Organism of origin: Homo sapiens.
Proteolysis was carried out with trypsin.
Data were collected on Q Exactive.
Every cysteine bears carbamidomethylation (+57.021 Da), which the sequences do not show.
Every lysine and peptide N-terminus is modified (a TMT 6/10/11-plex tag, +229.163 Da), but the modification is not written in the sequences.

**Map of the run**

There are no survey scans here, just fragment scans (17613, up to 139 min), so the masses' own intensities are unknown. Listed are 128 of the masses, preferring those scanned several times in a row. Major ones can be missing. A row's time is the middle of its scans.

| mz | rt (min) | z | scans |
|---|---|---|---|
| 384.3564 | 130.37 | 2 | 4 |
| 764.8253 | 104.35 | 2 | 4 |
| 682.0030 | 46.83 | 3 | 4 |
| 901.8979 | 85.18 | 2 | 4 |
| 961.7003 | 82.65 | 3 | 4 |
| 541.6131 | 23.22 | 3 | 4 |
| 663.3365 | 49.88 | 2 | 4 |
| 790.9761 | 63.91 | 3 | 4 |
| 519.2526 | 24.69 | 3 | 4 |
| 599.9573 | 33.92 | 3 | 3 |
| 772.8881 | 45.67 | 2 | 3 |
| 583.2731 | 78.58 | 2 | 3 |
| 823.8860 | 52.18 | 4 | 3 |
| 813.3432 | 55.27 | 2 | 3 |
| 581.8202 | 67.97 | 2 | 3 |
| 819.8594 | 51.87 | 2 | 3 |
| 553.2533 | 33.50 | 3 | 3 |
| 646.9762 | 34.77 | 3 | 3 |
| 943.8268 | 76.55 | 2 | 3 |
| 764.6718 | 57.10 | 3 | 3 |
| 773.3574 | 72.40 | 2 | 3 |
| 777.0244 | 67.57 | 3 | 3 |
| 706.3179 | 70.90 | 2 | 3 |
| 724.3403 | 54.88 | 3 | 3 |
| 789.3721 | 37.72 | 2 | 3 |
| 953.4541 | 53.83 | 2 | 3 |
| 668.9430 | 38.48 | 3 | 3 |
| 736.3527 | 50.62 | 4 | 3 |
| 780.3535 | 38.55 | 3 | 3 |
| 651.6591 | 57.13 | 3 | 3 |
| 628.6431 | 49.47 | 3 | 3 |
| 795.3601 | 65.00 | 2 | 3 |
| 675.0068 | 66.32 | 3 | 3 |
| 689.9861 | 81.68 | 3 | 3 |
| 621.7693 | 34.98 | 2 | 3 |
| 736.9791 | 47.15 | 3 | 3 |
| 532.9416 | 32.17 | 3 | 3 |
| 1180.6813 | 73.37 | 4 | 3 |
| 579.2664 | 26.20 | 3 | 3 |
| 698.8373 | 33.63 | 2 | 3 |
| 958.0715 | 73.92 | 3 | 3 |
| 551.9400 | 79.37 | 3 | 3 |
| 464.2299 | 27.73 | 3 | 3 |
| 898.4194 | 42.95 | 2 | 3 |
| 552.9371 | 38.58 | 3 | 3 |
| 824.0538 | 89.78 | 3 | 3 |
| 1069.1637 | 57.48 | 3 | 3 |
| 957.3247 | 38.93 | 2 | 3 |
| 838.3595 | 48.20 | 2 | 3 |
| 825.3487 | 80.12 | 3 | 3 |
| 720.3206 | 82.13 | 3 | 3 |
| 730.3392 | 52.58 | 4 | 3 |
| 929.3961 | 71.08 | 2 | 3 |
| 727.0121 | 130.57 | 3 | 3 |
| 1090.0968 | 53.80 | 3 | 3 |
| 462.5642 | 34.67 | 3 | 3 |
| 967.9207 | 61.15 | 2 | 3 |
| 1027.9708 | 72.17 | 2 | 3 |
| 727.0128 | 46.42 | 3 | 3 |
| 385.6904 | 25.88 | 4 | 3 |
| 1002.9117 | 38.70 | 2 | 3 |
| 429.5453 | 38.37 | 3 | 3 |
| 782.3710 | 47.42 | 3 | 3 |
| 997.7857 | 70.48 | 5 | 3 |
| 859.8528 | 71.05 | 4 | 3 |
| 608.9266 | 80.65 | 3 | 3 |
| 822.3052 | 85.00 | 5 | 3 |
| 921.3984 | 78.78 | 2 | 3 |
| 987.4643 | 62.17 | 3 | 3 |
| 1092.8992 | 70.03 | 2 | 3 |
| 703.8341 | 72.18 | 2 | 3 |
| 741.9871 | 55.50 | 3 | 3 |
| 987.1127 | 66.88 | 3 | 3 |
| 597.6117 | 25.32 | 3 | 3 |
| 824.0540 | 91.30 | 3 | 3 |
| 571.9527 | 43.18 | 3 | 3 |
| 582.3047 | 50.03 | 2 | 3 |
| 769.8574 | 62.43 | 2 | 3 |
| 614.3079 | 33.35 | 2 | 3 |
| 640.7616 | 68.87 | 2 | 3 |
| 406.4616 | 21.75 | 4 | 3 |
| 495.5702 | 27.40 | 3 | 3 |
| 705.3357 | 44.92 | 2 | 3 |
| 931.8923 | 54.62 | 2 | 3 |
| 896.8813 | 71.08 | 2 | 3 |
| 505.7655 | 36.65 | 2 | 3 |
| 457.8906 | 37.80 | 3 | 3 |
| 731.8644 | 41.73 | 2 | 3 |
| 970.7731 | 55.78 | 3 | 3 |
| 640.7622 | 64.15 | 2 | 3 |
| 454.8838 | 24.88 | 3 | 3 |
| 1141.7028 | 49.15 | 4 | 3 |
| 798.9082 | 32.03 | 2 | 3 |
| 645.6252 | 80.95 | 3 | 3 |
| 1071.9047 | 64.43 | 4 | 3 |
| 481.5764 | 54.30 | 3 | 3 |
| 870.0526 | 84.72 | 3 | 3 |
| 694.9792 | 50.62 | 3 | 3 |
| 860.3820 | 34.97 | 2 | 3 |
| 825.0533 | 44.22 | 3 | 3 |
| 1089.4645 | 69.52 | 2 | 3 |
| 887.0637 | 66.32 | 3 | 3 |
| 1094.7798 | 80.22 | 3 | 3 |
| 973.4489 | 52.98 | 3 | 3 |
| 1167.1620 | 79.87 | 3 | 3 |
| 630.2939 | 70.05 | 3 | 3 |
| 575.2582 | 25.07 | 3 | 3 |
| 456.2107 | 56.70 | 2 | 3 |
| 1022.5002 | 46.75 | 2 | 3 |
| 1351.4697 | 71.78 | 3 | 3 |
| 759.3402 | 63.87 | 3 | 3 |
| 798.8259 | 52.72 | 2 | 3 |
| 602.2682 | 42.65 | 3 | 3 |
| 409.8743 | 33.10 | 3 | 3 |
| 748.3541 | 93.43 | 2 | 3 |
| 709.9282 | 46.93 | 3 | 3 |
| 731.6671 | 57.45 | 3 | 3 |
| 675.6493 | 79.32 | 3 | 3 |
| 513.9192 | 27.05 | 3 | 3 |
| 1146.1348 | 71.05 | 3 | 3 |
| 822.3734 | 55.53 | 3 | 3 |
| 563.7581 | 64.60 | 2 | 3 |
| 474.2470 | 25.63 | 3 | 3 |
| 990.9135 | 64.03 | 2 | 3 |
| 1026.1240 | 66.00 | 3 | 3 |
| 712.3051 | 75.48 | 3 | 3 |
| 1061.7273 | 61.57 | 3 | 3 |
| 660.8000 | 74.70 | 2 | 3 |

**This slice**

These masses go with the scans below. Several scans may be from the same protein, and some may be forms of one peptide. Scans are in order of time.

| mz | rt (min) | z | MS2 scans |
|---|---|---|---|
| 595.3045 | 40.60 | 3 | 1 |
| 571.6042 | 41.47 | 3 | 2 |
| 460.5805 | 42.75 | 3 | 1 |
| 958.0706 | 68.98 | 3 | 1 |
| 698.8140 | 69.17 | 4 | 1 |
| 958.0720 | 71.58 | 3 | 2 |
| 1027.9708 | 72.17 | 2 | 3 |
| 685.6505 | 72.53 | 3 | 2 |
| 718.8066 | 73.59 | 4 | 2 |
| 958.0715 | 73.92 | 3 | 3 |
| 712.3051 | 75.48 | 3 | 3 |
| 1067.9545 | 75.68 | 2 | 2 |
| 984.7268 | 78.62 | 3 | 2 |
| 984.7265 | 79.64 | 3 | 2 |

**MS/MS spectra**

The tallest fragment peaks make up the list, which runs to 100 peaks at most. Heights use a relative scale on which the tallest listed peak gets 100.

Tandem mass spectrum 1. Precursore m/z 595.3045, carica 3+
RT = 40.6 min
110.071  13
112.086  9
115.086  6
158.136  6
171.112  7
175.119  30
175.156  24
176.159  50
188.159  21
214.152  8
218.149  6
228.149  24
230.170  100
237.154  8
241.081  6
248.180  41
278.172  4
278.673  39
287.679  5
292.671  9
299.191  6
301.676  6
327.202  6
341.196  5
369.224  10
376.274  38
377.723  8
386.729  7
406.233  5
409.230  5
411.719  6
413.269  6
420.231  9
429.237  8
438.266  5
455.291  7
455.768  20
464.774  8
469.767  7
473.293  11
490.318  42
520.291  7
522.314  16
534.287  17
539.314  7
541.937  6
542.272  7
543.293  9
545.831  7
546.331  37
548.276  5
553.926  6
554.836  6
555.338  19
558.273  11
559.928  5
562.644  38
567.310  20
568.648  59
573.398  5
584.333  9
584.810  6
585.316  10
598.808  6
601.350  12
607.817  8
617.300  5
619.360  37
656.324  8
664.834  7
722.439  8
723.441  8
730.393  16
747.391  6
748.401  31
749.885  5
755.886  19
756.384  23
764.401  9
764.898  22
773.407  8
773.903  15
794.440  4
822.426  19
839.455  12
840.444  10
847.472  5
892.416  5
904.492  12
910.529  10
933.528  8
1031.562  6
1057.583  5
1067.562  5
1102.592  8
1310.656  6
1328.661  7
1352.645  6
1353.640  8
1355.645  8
Proposed peptide: S[Phospho]REPTGVEENK - 99%
Identified fragments: 112.086 Imm-R-NH3 | 228.149 b2-H3PO4 2+ | 230.170 cleaved tag | 292.671 b3-H3PO4 2+ | 341.196 b4-H3PO4 2+ | 376.274 y1 | 420.231 b6-H3PO4 2+ | 455.291 b2-H3PO4 | 469.767 b7-H3PO4 2+ | 473.293 y2-NH3 | 490.318 y2 | 534.287 b8-H3PO4 2+ | 562.644 parent-H3PO4 3+ | 584.333 b3-H3PO4 | 598.808 b9-H3PO4 2+ | 601.350 y3-H2O | 619.360 y3 | 730.393 y4-H2O | 748.401 y4 | 839.455 b6-H3PO4 | 847.472 y5 | 904.492 y6 | 1067.562 b8-H3PO4 | 1102.592 y8 | 1310.656 b10-H3PO4

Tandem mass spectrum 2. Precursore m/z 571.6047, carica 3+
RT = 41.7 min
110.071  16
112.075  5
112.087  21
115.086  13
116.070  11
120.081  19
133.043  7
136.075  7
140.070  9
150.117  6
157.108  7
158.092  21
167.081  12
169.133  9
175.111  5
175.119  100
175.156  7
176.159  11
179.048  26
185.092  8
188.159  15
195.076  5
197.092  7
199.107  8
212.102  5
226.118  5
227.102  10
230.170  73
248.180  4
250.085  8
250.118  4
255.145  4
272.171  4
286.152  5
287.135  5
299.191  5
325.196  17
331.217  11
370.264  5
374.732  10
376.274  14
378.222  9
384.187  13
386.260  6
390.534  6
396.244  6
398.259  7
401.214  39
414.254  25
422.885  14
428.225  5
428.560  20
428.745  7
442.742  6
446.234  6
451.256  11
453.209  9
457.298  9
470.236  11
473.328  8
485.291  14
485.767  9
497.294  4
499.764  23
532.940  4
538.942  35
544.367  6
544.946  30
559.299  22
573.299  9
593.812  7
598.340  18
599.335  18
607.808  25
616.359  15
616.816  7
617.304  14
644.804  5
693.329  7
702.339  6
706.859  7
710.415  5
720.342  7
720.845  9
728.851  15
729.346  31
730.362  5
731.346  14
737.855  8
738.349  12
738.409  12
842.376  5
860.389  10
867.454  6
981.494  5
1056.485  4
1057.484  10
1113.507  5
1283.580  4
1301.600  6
Proposed peptide: PSANRENFS[Phospho]PER - 99%
Identified fragments: 112.087 Imm-R-NH3 | 120.081 Imm-F | 157.108 y1-H2O | 158.092 y1-NH3 | 175.119 y1 | 230.170 cleaved tag | 286.152 y2-H2O | 287.135 y2-NH3 | 378.222 b5 2+ | 384.187 y3-NH3 | 386.260 a2 | 396.244 b2-H2O | 401.214 y3 | 414.254 b2 | 442.742 b6 2+ | 457.298 a3 | 470.236 y4-H3PO4 | 485.291 b3 | 499.764 b7 2+ | 538.942 parent-H3PO4 3+ | 573.299 b8 2+ | 599.335 b4 | 607.808 b9-H3PO4 2+ | 617.304 y5-H3PO4 | 644.804 y11-H3PO4 2+ | 731.346 y6-H3PO4 | 738.409 b5-NH3 | 860.389 y7-H3PO4 | 867.454 b6-NH3 | 981.494 b7-NH3

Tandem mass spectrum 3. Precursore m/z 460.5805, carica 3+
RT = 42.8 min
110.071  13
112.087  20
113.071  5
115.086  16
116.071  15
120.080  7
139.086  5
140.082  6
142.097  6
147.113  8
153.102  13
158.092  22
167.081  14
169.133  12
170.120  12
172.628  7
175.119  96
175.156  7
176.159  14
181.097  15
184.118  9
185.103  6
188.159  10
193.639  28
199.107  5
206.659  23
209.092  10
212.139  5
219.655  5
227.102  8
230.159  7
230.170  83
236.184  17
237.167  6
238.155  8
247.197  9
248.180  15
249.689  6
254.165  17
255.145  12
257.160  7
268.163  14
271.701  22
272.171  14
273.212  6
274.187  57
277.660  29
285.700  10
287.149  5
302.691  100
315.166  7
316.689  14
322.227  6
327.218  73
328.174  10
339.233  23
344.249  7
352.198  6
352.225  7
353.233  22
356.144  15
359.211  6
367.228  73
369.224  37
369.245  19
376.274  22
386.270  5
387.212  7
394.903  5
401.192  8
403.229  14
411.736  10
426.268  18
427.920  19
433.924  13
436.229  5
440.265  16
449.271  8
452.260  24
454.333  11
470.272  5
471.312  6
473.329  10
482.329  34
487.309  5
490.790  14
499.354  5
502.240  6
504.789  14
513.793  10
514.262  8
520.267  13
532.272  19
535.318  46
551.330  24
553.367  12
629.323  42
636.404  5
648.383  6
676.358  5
Proposed peptide: RIAT[Phospho]PEEVR - 99%
Identified fragments: 112.087 Imm-R-NH3 | 158.092 y1-NH3 | 175.119 y1 | 193.639 b1 2+ | 230.170 cleaved tag | 257.160 y2-NH3 | 274.187 y2 | 285.700 b3 2+ | 315.166 y5 2+ | 327.218 b4-H3PO4 2+ | 356.144 int PEE | 386.270 b1 | 403.229 y3 | 427.920 parent-H3PO4 3+ | 440.265 b6-H3PO4 2+ | 482.329 b2-NH3 | 499.354 b2 | 504.789 b7-H3PO4 2+ | 514.262 y4-H2O | 532.272 y4 | 553.367 b3-NH3 | 629.323 y5

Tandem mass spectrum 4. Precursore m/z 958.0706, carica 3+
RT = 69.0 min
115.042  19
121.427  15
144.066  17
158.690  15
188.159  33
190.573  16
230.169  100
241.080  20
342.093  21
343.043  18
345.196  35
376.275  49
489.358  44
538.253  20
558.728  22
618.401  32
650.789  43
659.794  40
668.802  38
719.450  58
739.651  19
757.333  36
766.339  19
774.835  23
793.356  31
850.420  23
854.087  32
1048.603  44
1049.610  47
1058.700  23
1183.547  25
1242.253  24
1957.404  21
Proposed peptide: DTYS[Phospho]DRS[Phospho]GSSS[Phospho]PDSEITELK - 30%; or DTYS[Phospho]DRS[Phospho]GSS[Phospho]SPDSEITELK - 10%; or DT[Phospho]YSDRS[Phospho]GSSS[Phospho]PDSEITELK - 10%; or DTYS[Phospho]DRS[Phospho]GS[Phospho]SSPDSEITELK - 5%
Identified fragments (top candidate): 230.169 cleaved tag | 345.196 b1 | 376.275 y1 | 489.358 y2 | 558.728 b7-H3PO4 2+ | 618.401 y3 | 719.450 y4 | 793.356 b5-H3PO4 | 1048.603 y7 | 1049.610 y7 13C

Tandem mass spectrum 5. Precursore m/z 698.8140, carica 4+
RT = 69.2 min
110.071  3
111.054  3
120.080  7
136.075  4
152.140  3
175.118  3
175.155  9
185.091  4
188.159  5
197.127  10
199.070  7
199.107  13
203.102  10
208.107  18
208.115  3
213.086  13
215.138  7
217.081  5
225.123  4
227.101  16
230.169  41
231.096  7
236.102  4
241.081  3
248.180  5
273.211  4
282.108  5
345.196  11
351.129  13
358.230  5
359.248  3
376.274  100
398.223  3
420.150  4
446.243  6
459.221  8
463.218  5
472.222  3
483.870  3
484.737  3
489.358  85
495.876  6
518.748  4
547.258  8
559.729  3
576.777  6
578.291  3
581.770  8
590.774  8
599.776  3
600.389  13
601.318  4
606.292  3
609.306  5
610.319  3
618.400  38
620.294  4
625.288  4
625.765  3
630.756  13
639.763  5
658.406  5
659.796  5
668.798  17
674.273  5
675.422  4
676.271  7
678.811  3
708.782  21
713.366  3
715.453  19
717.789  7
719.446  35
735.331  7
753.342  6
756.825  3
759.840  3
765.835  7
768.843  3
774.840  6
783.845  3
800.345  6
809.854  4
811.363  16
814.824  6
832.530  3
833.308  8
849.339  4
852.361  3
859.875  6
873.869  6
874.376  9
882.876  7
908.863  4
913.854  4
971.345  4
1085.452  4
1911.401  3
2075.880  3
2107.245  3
Proposed peptide: DTYSDRS[Phospho]GSS[Phospho]SPDSEITELK - 55%; or DTYSDRS[Phospho]GSSS[Phospho]PDSEITELK - 25%; or DTYSDRS[Phospho]GS[Phospho]SSPDSEITELK - 10%
Identified fragments (top candidate): 136.075 Imm-Y | 185.091 int SP | 197.127 int IT-H2O | 199.070 int SE-H2O | 203.102 int TE-CO | 213.086 int PD | 215.138 int IT | 217.081 int SE | 230.169 cleaved tag | 231.096 int TE | 345.196 b1 | 359.248 y1-NH3 | 376.274 y1 | 446.243 b2 | 489.358 y2 | 518.748 b7-H3PO4 2+ | 547.258 b8-H3PO4 2+ | 590.774 b9-H3PO4 2+ | 600.389 y3-H2O | 609.306 b3 | 618.400 y3 | 630.756 b9-H2O 2+ | 639.763 b9 2+ | 674.273 b10-H3PO4 2+ | 717.789 b11-H3PO4 2+ | 719.446 y4 | 811.363 b5 | 832.530 y5

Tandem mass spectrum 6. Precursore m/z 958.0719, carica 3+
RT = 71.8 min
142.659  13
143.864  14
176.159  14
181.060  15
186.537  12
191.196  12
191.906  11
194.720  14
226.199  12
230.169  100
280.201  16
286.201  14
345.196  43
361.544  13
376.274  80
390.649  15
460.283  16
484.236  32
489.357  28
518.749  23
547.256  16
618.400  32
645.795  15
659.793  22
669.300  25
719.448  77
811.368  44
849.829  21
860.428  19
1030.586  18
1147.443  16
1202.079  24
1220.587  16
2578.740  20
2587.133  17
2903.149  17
Proposed peptide: DTYSDRS[Phospho]GSSS[Phospho]PDS[Phospho]EITELK - 60%; or DTYSDRS[Phospho]GSS[Phospho]SPDS[Phospho]EITELK - 15%; or DTYSDRS[Phospho]GS[Phospho]SSPDS[Phospho]EITELK - 10%
Identified fragments (top candidate): 230.169 cleaved tag | 345.196 b1 | 376.274 y1 | 484.236 b6 2+ | 489.357 y2 | 518.749 b7-H3PO4 2+ | 547.256 b8-H3PO4 2+ | 618.400 y3 | 719.448 y4 | 811.368 b5 | 1030.586 y7-H3PO4

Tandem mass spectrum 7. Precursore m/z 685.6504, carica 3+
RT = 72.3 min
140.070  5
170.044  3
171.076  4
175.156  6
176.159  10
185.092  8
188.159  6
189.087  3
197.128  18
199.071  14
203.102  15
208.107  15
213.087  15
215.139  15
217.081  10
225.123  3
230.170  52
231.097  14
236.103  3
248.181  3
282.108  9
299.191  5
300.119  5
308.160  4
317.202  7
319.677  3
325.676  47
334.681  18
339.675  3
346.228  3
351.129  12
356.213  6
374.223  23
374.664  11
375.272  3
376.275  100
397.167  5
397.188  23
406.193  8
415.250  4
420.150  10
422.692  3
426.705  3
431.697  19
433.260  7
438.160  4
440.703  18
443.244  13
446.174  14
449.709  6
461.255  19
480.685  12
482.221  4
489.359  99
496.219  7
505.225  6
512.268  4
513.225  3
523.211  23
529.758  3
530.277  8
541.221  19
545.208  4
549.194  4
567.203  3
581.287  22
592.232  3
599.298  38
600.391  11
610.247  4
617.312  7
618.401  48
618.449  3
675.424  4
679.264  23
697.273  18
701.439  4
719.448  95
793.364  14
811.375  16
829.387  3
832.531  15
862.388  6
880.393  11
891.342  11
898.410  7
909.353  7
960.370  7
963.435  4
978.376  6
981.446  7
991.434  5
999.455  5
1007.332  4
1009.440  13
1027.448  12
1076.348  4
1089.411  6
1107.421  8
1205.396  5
Proposed peptide: SGSS[Phospho]S[Phospho]PDSEITELK - 50%; or SGS[Phospho]SS[Phospho]PDSEITELK - 30%; or S[Phospho]GSSS[Phospho]PDSEITELK - 10%
Identified fragments (top candidate): 230.170 cleaved tag | 282.108 int PDS-H2O | 300.119 int PDS | 317.202 b1 | 346.228 a2 | 356.213 b2-H2O | 374.223 b2 | 376.275 y1 | 433.260 a3 | 443.244 b3-H2O | 461.255 b3 | 489.359 y2 | 530.277 b4-H3PO4 | 600.391 y3-H2O | 610.247 b4-H2O | 618.401 y3 | 697.273 b5-H3PO4 | 701.439 y4-H2O | 719.448 y4 | 832.531 y5 | 909.353 b7-H3PO4 | 1007.332 b7 | 1076.348 b8-H2O | 1205.396 b9-H2O

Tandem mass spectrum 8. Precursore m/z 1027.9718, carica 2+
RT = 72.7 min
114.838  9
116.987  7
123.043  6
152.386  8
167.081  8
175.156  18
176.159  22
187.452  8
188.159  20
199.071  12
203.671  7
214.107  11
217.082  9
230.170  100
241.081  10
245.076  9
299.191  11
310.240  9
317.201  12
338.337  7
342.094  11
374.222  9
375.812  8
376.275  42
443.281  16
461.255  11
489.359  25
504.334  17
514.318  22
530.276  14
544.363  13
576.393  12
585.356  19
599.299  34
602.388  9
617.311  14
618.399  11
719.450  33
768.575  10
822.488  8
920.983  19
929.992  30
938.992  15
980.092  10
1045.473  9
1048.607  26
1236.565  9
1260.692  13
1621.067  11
Proposed peptide: SGSS[Phospho]S[Phospho]PDSEITELK - 95%
Identified fragments: 230.170 cleaved tag | 317.201 b1 | 374.222 b2 | 376.275 y1 | 461.255 b3 | 489.359 y2 | 530.276 b4-H3PO4 | 618.399 y3 | 719.450 y4 | 1048.607 y7 | 1260.692 y9

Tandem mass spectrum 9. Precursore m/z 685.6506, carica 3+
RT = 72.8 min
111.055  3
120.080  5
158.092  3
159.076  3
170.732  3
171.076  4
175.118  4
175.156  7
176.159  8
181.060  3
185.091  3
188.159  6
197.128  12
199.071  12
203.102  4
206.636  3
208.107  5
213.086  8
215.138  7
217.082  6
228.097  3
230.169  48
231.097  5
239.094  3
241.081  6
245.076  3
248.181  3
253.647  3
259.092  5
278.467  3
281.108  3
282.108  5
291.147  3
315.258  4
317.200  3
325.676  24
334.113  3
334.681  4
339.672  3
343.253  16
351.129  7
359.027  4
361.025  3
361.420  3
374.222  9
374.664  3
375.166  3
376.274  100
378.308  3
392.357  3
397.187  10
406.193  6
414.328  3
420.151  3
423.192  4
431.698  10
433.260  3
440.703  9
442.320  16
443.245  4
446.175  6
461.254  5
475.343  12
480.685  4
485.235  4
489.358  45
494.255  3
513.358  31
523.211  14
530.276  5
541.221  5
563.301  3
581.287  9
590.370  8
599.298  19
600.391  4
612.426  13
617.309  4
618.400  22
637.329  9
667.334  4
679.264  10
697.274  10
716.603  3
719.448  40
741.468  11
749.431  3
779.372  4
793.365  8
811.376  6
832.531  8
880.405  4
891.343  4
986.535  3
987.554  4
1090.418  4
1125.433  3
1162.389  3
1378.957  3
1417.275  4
Proposed peptide: SGSSS[Phospho]PDS[Phospho]EITELK - 35%; or SGSS[Phospho]SPDS[Phospho]EITELK - 15%; or SGSS[Phospho]S[Phospho]PDSEITELK - 15%; or SGS[Phospho]SSPDS[Phospho]EITELK - 15%
Identified fragments (top candidate): 230.169 cleaved tag | 317.200 b1 | 374.222 b2 | 376.274 y1 | 433.260 a3 | 443.245 b3-H2O | 461.254 b3 | 489.358 y2 | 530.276 b4-H2O | 600.391 y3-H2O | 617.309 b5-H3PO4 | 618.400 y3 | 697.274 b5-H2O | 719.448 y4 | 832.531 y5 | 1125.433 b9-H3PO4

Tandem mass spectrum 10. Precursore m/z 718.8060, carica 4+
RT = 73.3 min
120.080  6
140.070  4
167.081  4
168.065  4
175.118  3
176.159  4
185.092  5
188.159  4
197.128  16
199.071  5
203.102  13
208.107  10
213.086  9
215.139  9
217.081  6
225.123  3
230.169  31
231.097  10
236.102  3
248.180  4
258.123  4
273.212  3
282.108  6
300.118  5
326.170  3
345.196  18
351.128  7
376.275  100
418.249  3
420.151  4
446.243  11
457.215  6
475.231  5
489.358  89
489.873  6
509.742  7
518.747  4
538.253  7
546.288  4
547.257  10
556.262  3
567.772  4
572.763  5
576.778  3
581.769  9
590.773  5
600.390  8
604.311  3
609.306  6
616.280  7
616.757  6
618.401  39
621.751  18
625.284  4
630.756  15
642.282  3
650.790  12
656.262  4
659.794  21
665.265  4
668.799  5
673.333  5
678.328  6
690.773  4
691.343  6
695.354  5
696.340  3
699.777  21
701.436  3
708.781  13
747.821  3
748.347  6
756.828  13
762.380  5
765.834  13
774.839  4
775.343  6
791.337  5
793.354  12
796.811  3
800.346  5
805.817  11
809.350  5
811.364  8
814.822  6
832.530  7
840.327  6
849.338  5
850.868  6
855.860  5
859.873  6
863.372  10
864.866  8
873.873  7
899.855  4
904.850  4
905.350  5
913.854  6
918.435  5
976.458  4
Proposed peptide: DTYSDRS[Phospho]GS[Phospho]SS[Phospho]PDSEITELK - 20%; or DTYSDRS[Phospho]GSS[Phospho]S[Phospho]PDSEITELK - 15%; or DTYSDRS[Phospho]GSSS[Phospho]PDS[Phospho]EITELK - 15%; or DTYS[Phospho]DRSGS[Phospho]SS[Phospho]PDSEITELK - 5%
Identified fragments (top candidate): 230.169 cleaved tag | 282.108 int PDS-H2O | 300.118 int PDS | 345.196 b1 | 376.275 y1 | 418.249 a2 | 446.243 b2 | 475.231 b6-H2O 2+ | 489.358 y2 | 518.747 b7-H3PO4 2+ | 547.257 b8-H3PO4 2+ | 600.390 y3-H2O | 609.306 b3 | 618.401 y3 | 630.756 b9-H3PO4 2+ | 678.328 b4-H2O | 696.340 b4 | 701.436 y4-H2O | 793.354 b5-H2O | 811.364 b5 | 832.530 y5

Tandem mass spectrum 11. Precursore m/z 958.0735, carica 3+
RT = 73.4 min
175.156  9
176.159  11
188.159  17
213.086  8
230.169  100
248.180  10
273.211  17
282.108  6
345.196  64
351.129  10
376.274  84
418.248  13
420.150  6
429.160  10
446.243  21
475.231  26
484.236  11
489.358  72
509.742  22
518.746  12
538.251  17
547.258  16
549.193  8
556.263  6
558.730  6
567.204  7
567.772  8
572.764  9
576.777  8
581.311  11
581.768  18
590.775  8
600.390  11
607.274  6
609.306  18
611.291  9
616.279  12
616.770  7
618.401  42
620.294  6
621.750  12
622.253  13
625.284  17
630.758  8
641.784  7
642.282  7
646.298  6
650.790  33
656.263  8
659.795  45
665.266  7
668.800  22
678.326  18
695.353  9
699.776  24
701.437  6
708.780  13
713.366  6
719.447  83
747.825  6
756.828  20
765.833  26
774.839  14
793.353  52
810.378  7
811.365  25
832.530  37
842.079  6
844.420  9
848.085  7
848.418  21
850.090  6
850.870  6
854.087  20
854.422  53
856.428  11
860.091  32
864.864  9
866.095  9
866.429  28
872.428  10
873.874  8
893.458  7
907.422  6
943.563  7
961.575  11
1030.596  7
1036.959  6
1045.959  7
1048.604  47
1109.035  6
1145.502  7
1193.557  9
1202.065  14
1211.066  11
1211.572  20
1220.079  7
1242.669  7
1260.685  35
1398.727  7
Proposed peptide: DTYSDRS[Phospho]GS[Phospho]SS[Phospho]PDSEITELK - 40%; or DTYSDRS[Phospho]GSS[Phospho]S[Phospho]PDSEITELK - 40%; or DTYSDRS[Phospho]GS[Phospho]S[Phospho]SPDSEITELK - 5%
Identified fragments (top candidate): 213.086 int PD | 230.169 cleaved tag | 345.196 b1 | 376.274 y1 | 418.248 a2 | 429.160 int PDSE | 446.243 b2 | 475.231 b6-H2O 2+ | 484.236 b6 2+ | 489.358 y2 | 518.746 b7-H3PO4 2+ | 547.258 b8-H3PO4 2+ | 558.730 b7-H2O 2+ | 581.311 a3 | 600.390 y3-H2O | 609.306 b3 | 618.401 y3 | 630.758 b9-H3PO4 2+ | 678.326 b4-H2O | 701.437 y4-H2O | 719.447 y4 | 793.353 b5-H2O | 811.365 b5 | 832.530 y5 | 943.563 y6-H2O | 961.575 y6 | 1030.596 y7-H2O | 1048.604 y7 | 1242.669 y9-H2O | 1260.685 y9

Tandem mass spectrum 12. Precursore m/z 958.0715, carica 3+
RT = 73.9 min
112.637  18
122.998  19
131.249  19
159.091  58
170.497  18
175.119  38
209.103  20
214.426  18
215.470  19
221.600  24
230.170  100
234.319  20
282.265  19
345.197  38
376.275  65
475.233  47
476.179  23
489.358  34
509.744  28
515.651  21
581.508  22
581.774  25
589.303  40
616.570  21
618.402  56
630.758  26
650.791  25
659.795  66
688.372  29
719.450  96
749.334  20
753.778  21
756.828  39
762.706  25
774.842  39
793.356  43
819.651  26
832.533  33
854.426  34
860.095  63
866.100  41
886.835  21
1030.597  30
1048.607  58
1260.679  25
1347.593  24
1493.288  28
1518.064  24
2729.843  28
Proposed peptide: DTYS[Phospho]DRSGS[Phospho]SS[Phospho]PDSEITELK - 35%; or DTYS[Phospho]DRS[Phospho]GSSS[Phospho]PDSEITELK - 20%; or DT[Phospho]YSDRSGS[Phospho]SS[Phospho]PDSEITELK - 10%; or DTYS[Phospho]DRSGS[Phospho]S[Phospho]SPDSEITELK - 10%
Identified fragments (top candidate): 230.170 cleaved tag | 345.197 b1 | 376.275 y1 | 475.233 b6-H3PO4 2+ | 489.358 y2 | 618.402 y3 | 630.758 b9-H3PO4 2+ | 719.450 y4 | 793.356 b5-H3PO4 | 832.533 y5 | 1030.597 y7-H2O | 1048.607 y7 | 1260.679 y9

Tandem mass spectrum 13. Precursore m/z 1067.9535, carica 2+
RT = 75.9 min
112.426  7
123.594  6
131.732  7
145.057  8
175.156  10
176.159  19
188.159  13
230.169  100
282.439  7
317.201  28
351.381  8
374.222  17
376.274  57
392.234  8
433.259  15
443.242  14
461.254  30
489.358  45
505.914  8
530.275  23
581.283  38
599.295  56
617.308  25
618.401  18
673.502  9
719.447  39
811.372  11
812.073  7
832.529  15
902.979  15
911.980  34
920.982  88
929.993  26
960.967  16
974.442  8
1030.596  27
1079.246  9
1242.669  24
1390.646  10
Relative to scan 8, this peptide measures about 79.96 Da heavier. The peaks in common include scan 8's b1, b2, b3, y1, y2, y3 and y4.
Proposed peptide: SGSS[Phospho]S[Phospho]PDS[Phospho]EITELK - 90%; or SGS[Phospho]SS[Phospho]PDS[Phospho]EITELK - 5%
Identified fragments (top candidate): 230.169 cleaved tag | 317.201 b1 | 374.222 b2 | 376.274 y1 | 433.259 a3 | 443.242 b3-H2O | 461.254 b3 | 489.358 y2 | 530.275 b4-H3PO4 | 618.401 y3 | 719.447 y4 | 832.529 y5 | 1030.596 y7-H3PO4 | 1242.669 y9-H3PO4

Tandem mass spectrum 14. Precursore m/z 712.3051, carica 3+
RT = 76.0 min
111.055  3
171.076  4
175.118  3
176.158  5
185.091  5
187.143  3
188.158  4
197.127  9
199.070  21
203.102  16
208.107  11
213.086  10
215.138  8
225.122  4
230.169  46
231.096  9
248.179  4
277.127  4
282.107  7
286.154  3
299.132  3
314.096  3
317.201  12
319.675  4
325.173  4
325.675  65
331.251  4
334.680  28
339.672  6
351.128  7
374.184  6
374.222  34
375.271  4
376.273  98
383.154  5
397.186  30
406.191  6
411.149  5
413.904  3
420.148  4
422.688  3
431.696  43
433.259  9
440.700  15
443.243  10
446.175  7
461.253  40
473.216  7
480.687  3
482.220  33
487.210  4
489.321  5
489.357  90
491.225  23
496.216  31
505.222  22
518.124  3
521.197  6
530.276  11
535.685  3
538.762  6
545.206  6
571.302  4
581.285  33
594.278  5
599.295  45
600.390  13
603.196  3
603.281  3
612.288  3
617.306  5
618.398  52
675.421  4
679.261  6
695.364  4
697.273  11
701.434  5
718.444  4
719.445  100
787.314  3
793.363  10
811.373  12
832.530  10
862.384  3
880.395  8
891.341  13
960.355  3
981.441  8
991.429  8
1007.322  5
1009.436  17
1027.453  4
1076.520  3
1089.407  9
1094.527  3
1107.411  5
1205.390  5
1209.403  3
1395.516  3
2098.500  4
The same neutral mass as scan 13, in a different charge state and at about the same time. The peaks in common include scan 13's b1, b2, b3, y1, y2, y3, y4 and y5.
Proposed peptide: SGSS[Phospho]S[Phospho]PDS[Phospho]EITELK - 85%
Identified fragments: 230.169 cleaved tag | 317.201 b1 | 374.222 b2 | 376.273 y1 | 433.259 a3 | 443.243 b3-H2O | 461.253 b3 | 489.357 y2 | 530.276 b4-H3PO4 | 600.390 y3-H2O | 618.398 y3 | 697.273 b5-H3PO4 | 701.434 y4-H2O | 719.445 y4 | 832.530 y5 | 1007.322 b7 | 1205.390 b9-H3PO4

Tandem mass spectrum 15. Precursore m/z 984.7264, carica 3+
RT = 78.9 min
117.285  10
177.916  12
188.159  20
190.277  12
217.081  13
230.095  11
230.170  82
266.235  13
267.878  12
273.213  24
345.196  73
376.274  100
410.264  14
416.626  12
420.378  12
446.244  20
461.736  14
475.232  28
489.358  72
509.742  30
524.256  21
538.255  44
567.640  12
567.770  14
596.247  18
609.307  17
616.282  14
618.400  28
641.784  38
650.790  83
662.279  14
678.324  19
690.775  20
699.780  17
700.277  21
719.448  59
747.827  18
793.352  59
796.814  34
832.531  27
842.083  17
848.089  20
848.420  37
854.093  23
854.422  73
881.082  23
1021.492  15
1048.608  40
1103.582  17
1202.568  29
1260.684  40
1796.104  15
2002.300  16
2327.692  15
Compared with scan 14, this peptide measures about 817.26 Da heavier. Shared peaks include that scan's y1, y2, y3, y4 and y5.
Proposed peptide: DTYS[Phospho]DRSGS[Phospho]S[Phospho]S[Phospho]PDSEITELK - 70%; or DTYS[Phospho]DRS[Phospho]GSS[Phospho]S[Phospho]PDSEITELK - 15%; or DTYS[Phospho]DRS[Phospho]GS[Phospho]SS[Phospho]PDSEITELK - 10%
Identified fragments (top candidate): 230.170 cleaved tag | 345.196 b1 | 376.274 y1 | 446.244 b2 | 475.232 b6-H3PO4 2+ | 489.358 y2 | 596.247 b8 2+ | 609.307 b3 | 618.400 y3 | 678.324 b4-H3PO4 | 719.448 y4 | 793.352 b5-H3PO4 | 832.531 y5 | 1048.608 y7 | 1260.684 y9

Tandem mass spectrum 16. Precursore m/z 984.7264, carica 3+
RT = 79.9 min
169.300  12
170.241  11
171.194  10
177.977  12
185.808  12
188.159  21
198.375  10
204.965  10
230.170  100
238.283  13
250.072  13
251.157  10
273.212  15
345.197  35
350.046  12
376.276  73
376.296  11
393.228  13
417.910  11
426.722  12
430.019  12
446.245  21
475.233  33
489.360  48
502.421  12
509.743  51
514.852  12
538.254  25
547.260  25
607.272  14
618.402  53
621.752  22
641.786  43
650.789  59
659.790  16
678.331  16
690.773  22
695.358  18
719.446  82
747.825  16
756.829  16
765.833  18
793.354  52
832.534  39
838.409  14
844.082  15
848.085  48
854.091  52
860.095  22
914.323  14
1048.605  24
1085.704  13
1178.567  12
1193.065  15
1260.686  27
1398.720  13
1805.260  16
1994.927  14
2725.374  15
Against scan 14, this peptide measures about 817.26 Da heavier. The peaks in common include scan 14's y1, y2, y3, y4 and y5.
Proposed peptide: DTYS[Phospho]DRSGS[Phospho]S[Phospho]S[Phospho]PDSEITELK - 80%; or DTYS[Phospho]DRS[Phospho]GSS[Phospho]S[Phospho]PDSEITELK - 10%; or DTYS[Phospho]DRS[Phospho]GS[Phospho]SS[Phospho]PDSEITELK - 5%
Identified fragments (top candidate): 230.170 cleaved tag | 345.197 b1 | 376.276 y1 | 446.245 b2 | 475.233 b6-H3PO4 2+ | 489.360 y2 | 547.260 b8-H3PO4 2+ | 618.402 y3 | 678.331 b4-H3PO4 | 719.446 y4 | 793.354 b5-H3PO4 | 832.534 y5 | 1048.605 y7 | 1260.686 y9

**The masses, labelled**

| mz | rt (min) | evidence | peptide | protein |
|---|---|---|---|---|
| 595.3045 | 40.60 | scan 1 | S[Phospho]REPTGVEENK | RBBP6 |
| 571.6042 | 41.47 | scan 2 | PSANRENFS[Phospho]PER | RBBP6 |
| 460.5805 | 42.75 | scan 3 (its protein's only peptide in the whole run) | RIAT[Phospho]PEEVR | BAZ2A (rests on one peptide) |
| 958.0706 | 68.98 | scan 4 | DTYS[Phospho]DRS[Phospho]GSSS[Phospho]PDSEITELK (only a guess) | CTPS1, if the peptide is right |
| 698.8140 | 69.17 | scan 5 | DTYSDRS[Phospho]GSS[Phospho]SPDSEITELK (site uncertain) | CTPS1 |
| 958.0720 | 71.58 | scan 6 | DTYSDRS[Phospho]GSSS[Phospho]PDS[Phospho]EITELK (site uncertain) | CTPS1 |
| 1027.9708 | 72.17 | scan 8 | SGSS[Phospho]S[Phospho]PDSEITELK | CTPS1 |
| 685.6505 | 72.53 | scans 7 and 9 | SGSS[Phospho]S[Phospho]PDSEITELK (site uncertain) | CTPS1 |
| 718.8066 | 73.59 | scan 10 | DTYSDRS[Phospho]GS[Phospho]SS[Phospho]PDSEITELK (only a guess) | CTPS1, if the peptide is right |
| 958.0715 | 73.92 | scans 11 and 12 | DTYSDRS[Phospho]GS[Phospho]SS[Phospho]PDSEITELK (site uncertain) | CTPS1 |
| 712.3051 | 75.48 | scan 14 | SGSS[Phospho]S[Phospho]PDS[Phospho]EITELK | CTPS1 |
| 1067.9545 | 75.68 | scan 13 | SGSS[Phospho]S[Phospho]PDS[Phospho]EITELK (site uncertain) | CTPS1 |
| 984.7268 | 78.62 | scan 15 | DTYS[Phospho]DRSGS[Phospho]S[Phospho]S[Phospho]PDSEITELK (site uncertain) | CTPS1 |
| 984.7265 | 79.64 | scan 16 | DTYS[Phospho]DRSGS[Phospho]S[Phospho]S[Phospho]PDSEITELK (site uncertain) | CTPS1 |

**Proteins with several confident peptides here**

- Scans 1 and 2: 2 peptides of E3 ubiquitin-protein ligase RBBP6 (RBBP6, Q7Z6E9). These scans cover residues 853-864 and 960-970 of its 1792 residues.
- Scans 5, 6, 7, 8, 9, 11, 13, 14, 15 and 16: 2 peptides of CTP synthase 1 (CTPS1, P17812). These scans cover residues 565-584 of its 591 residues. Scans 4, 10 and 12 may belong here too.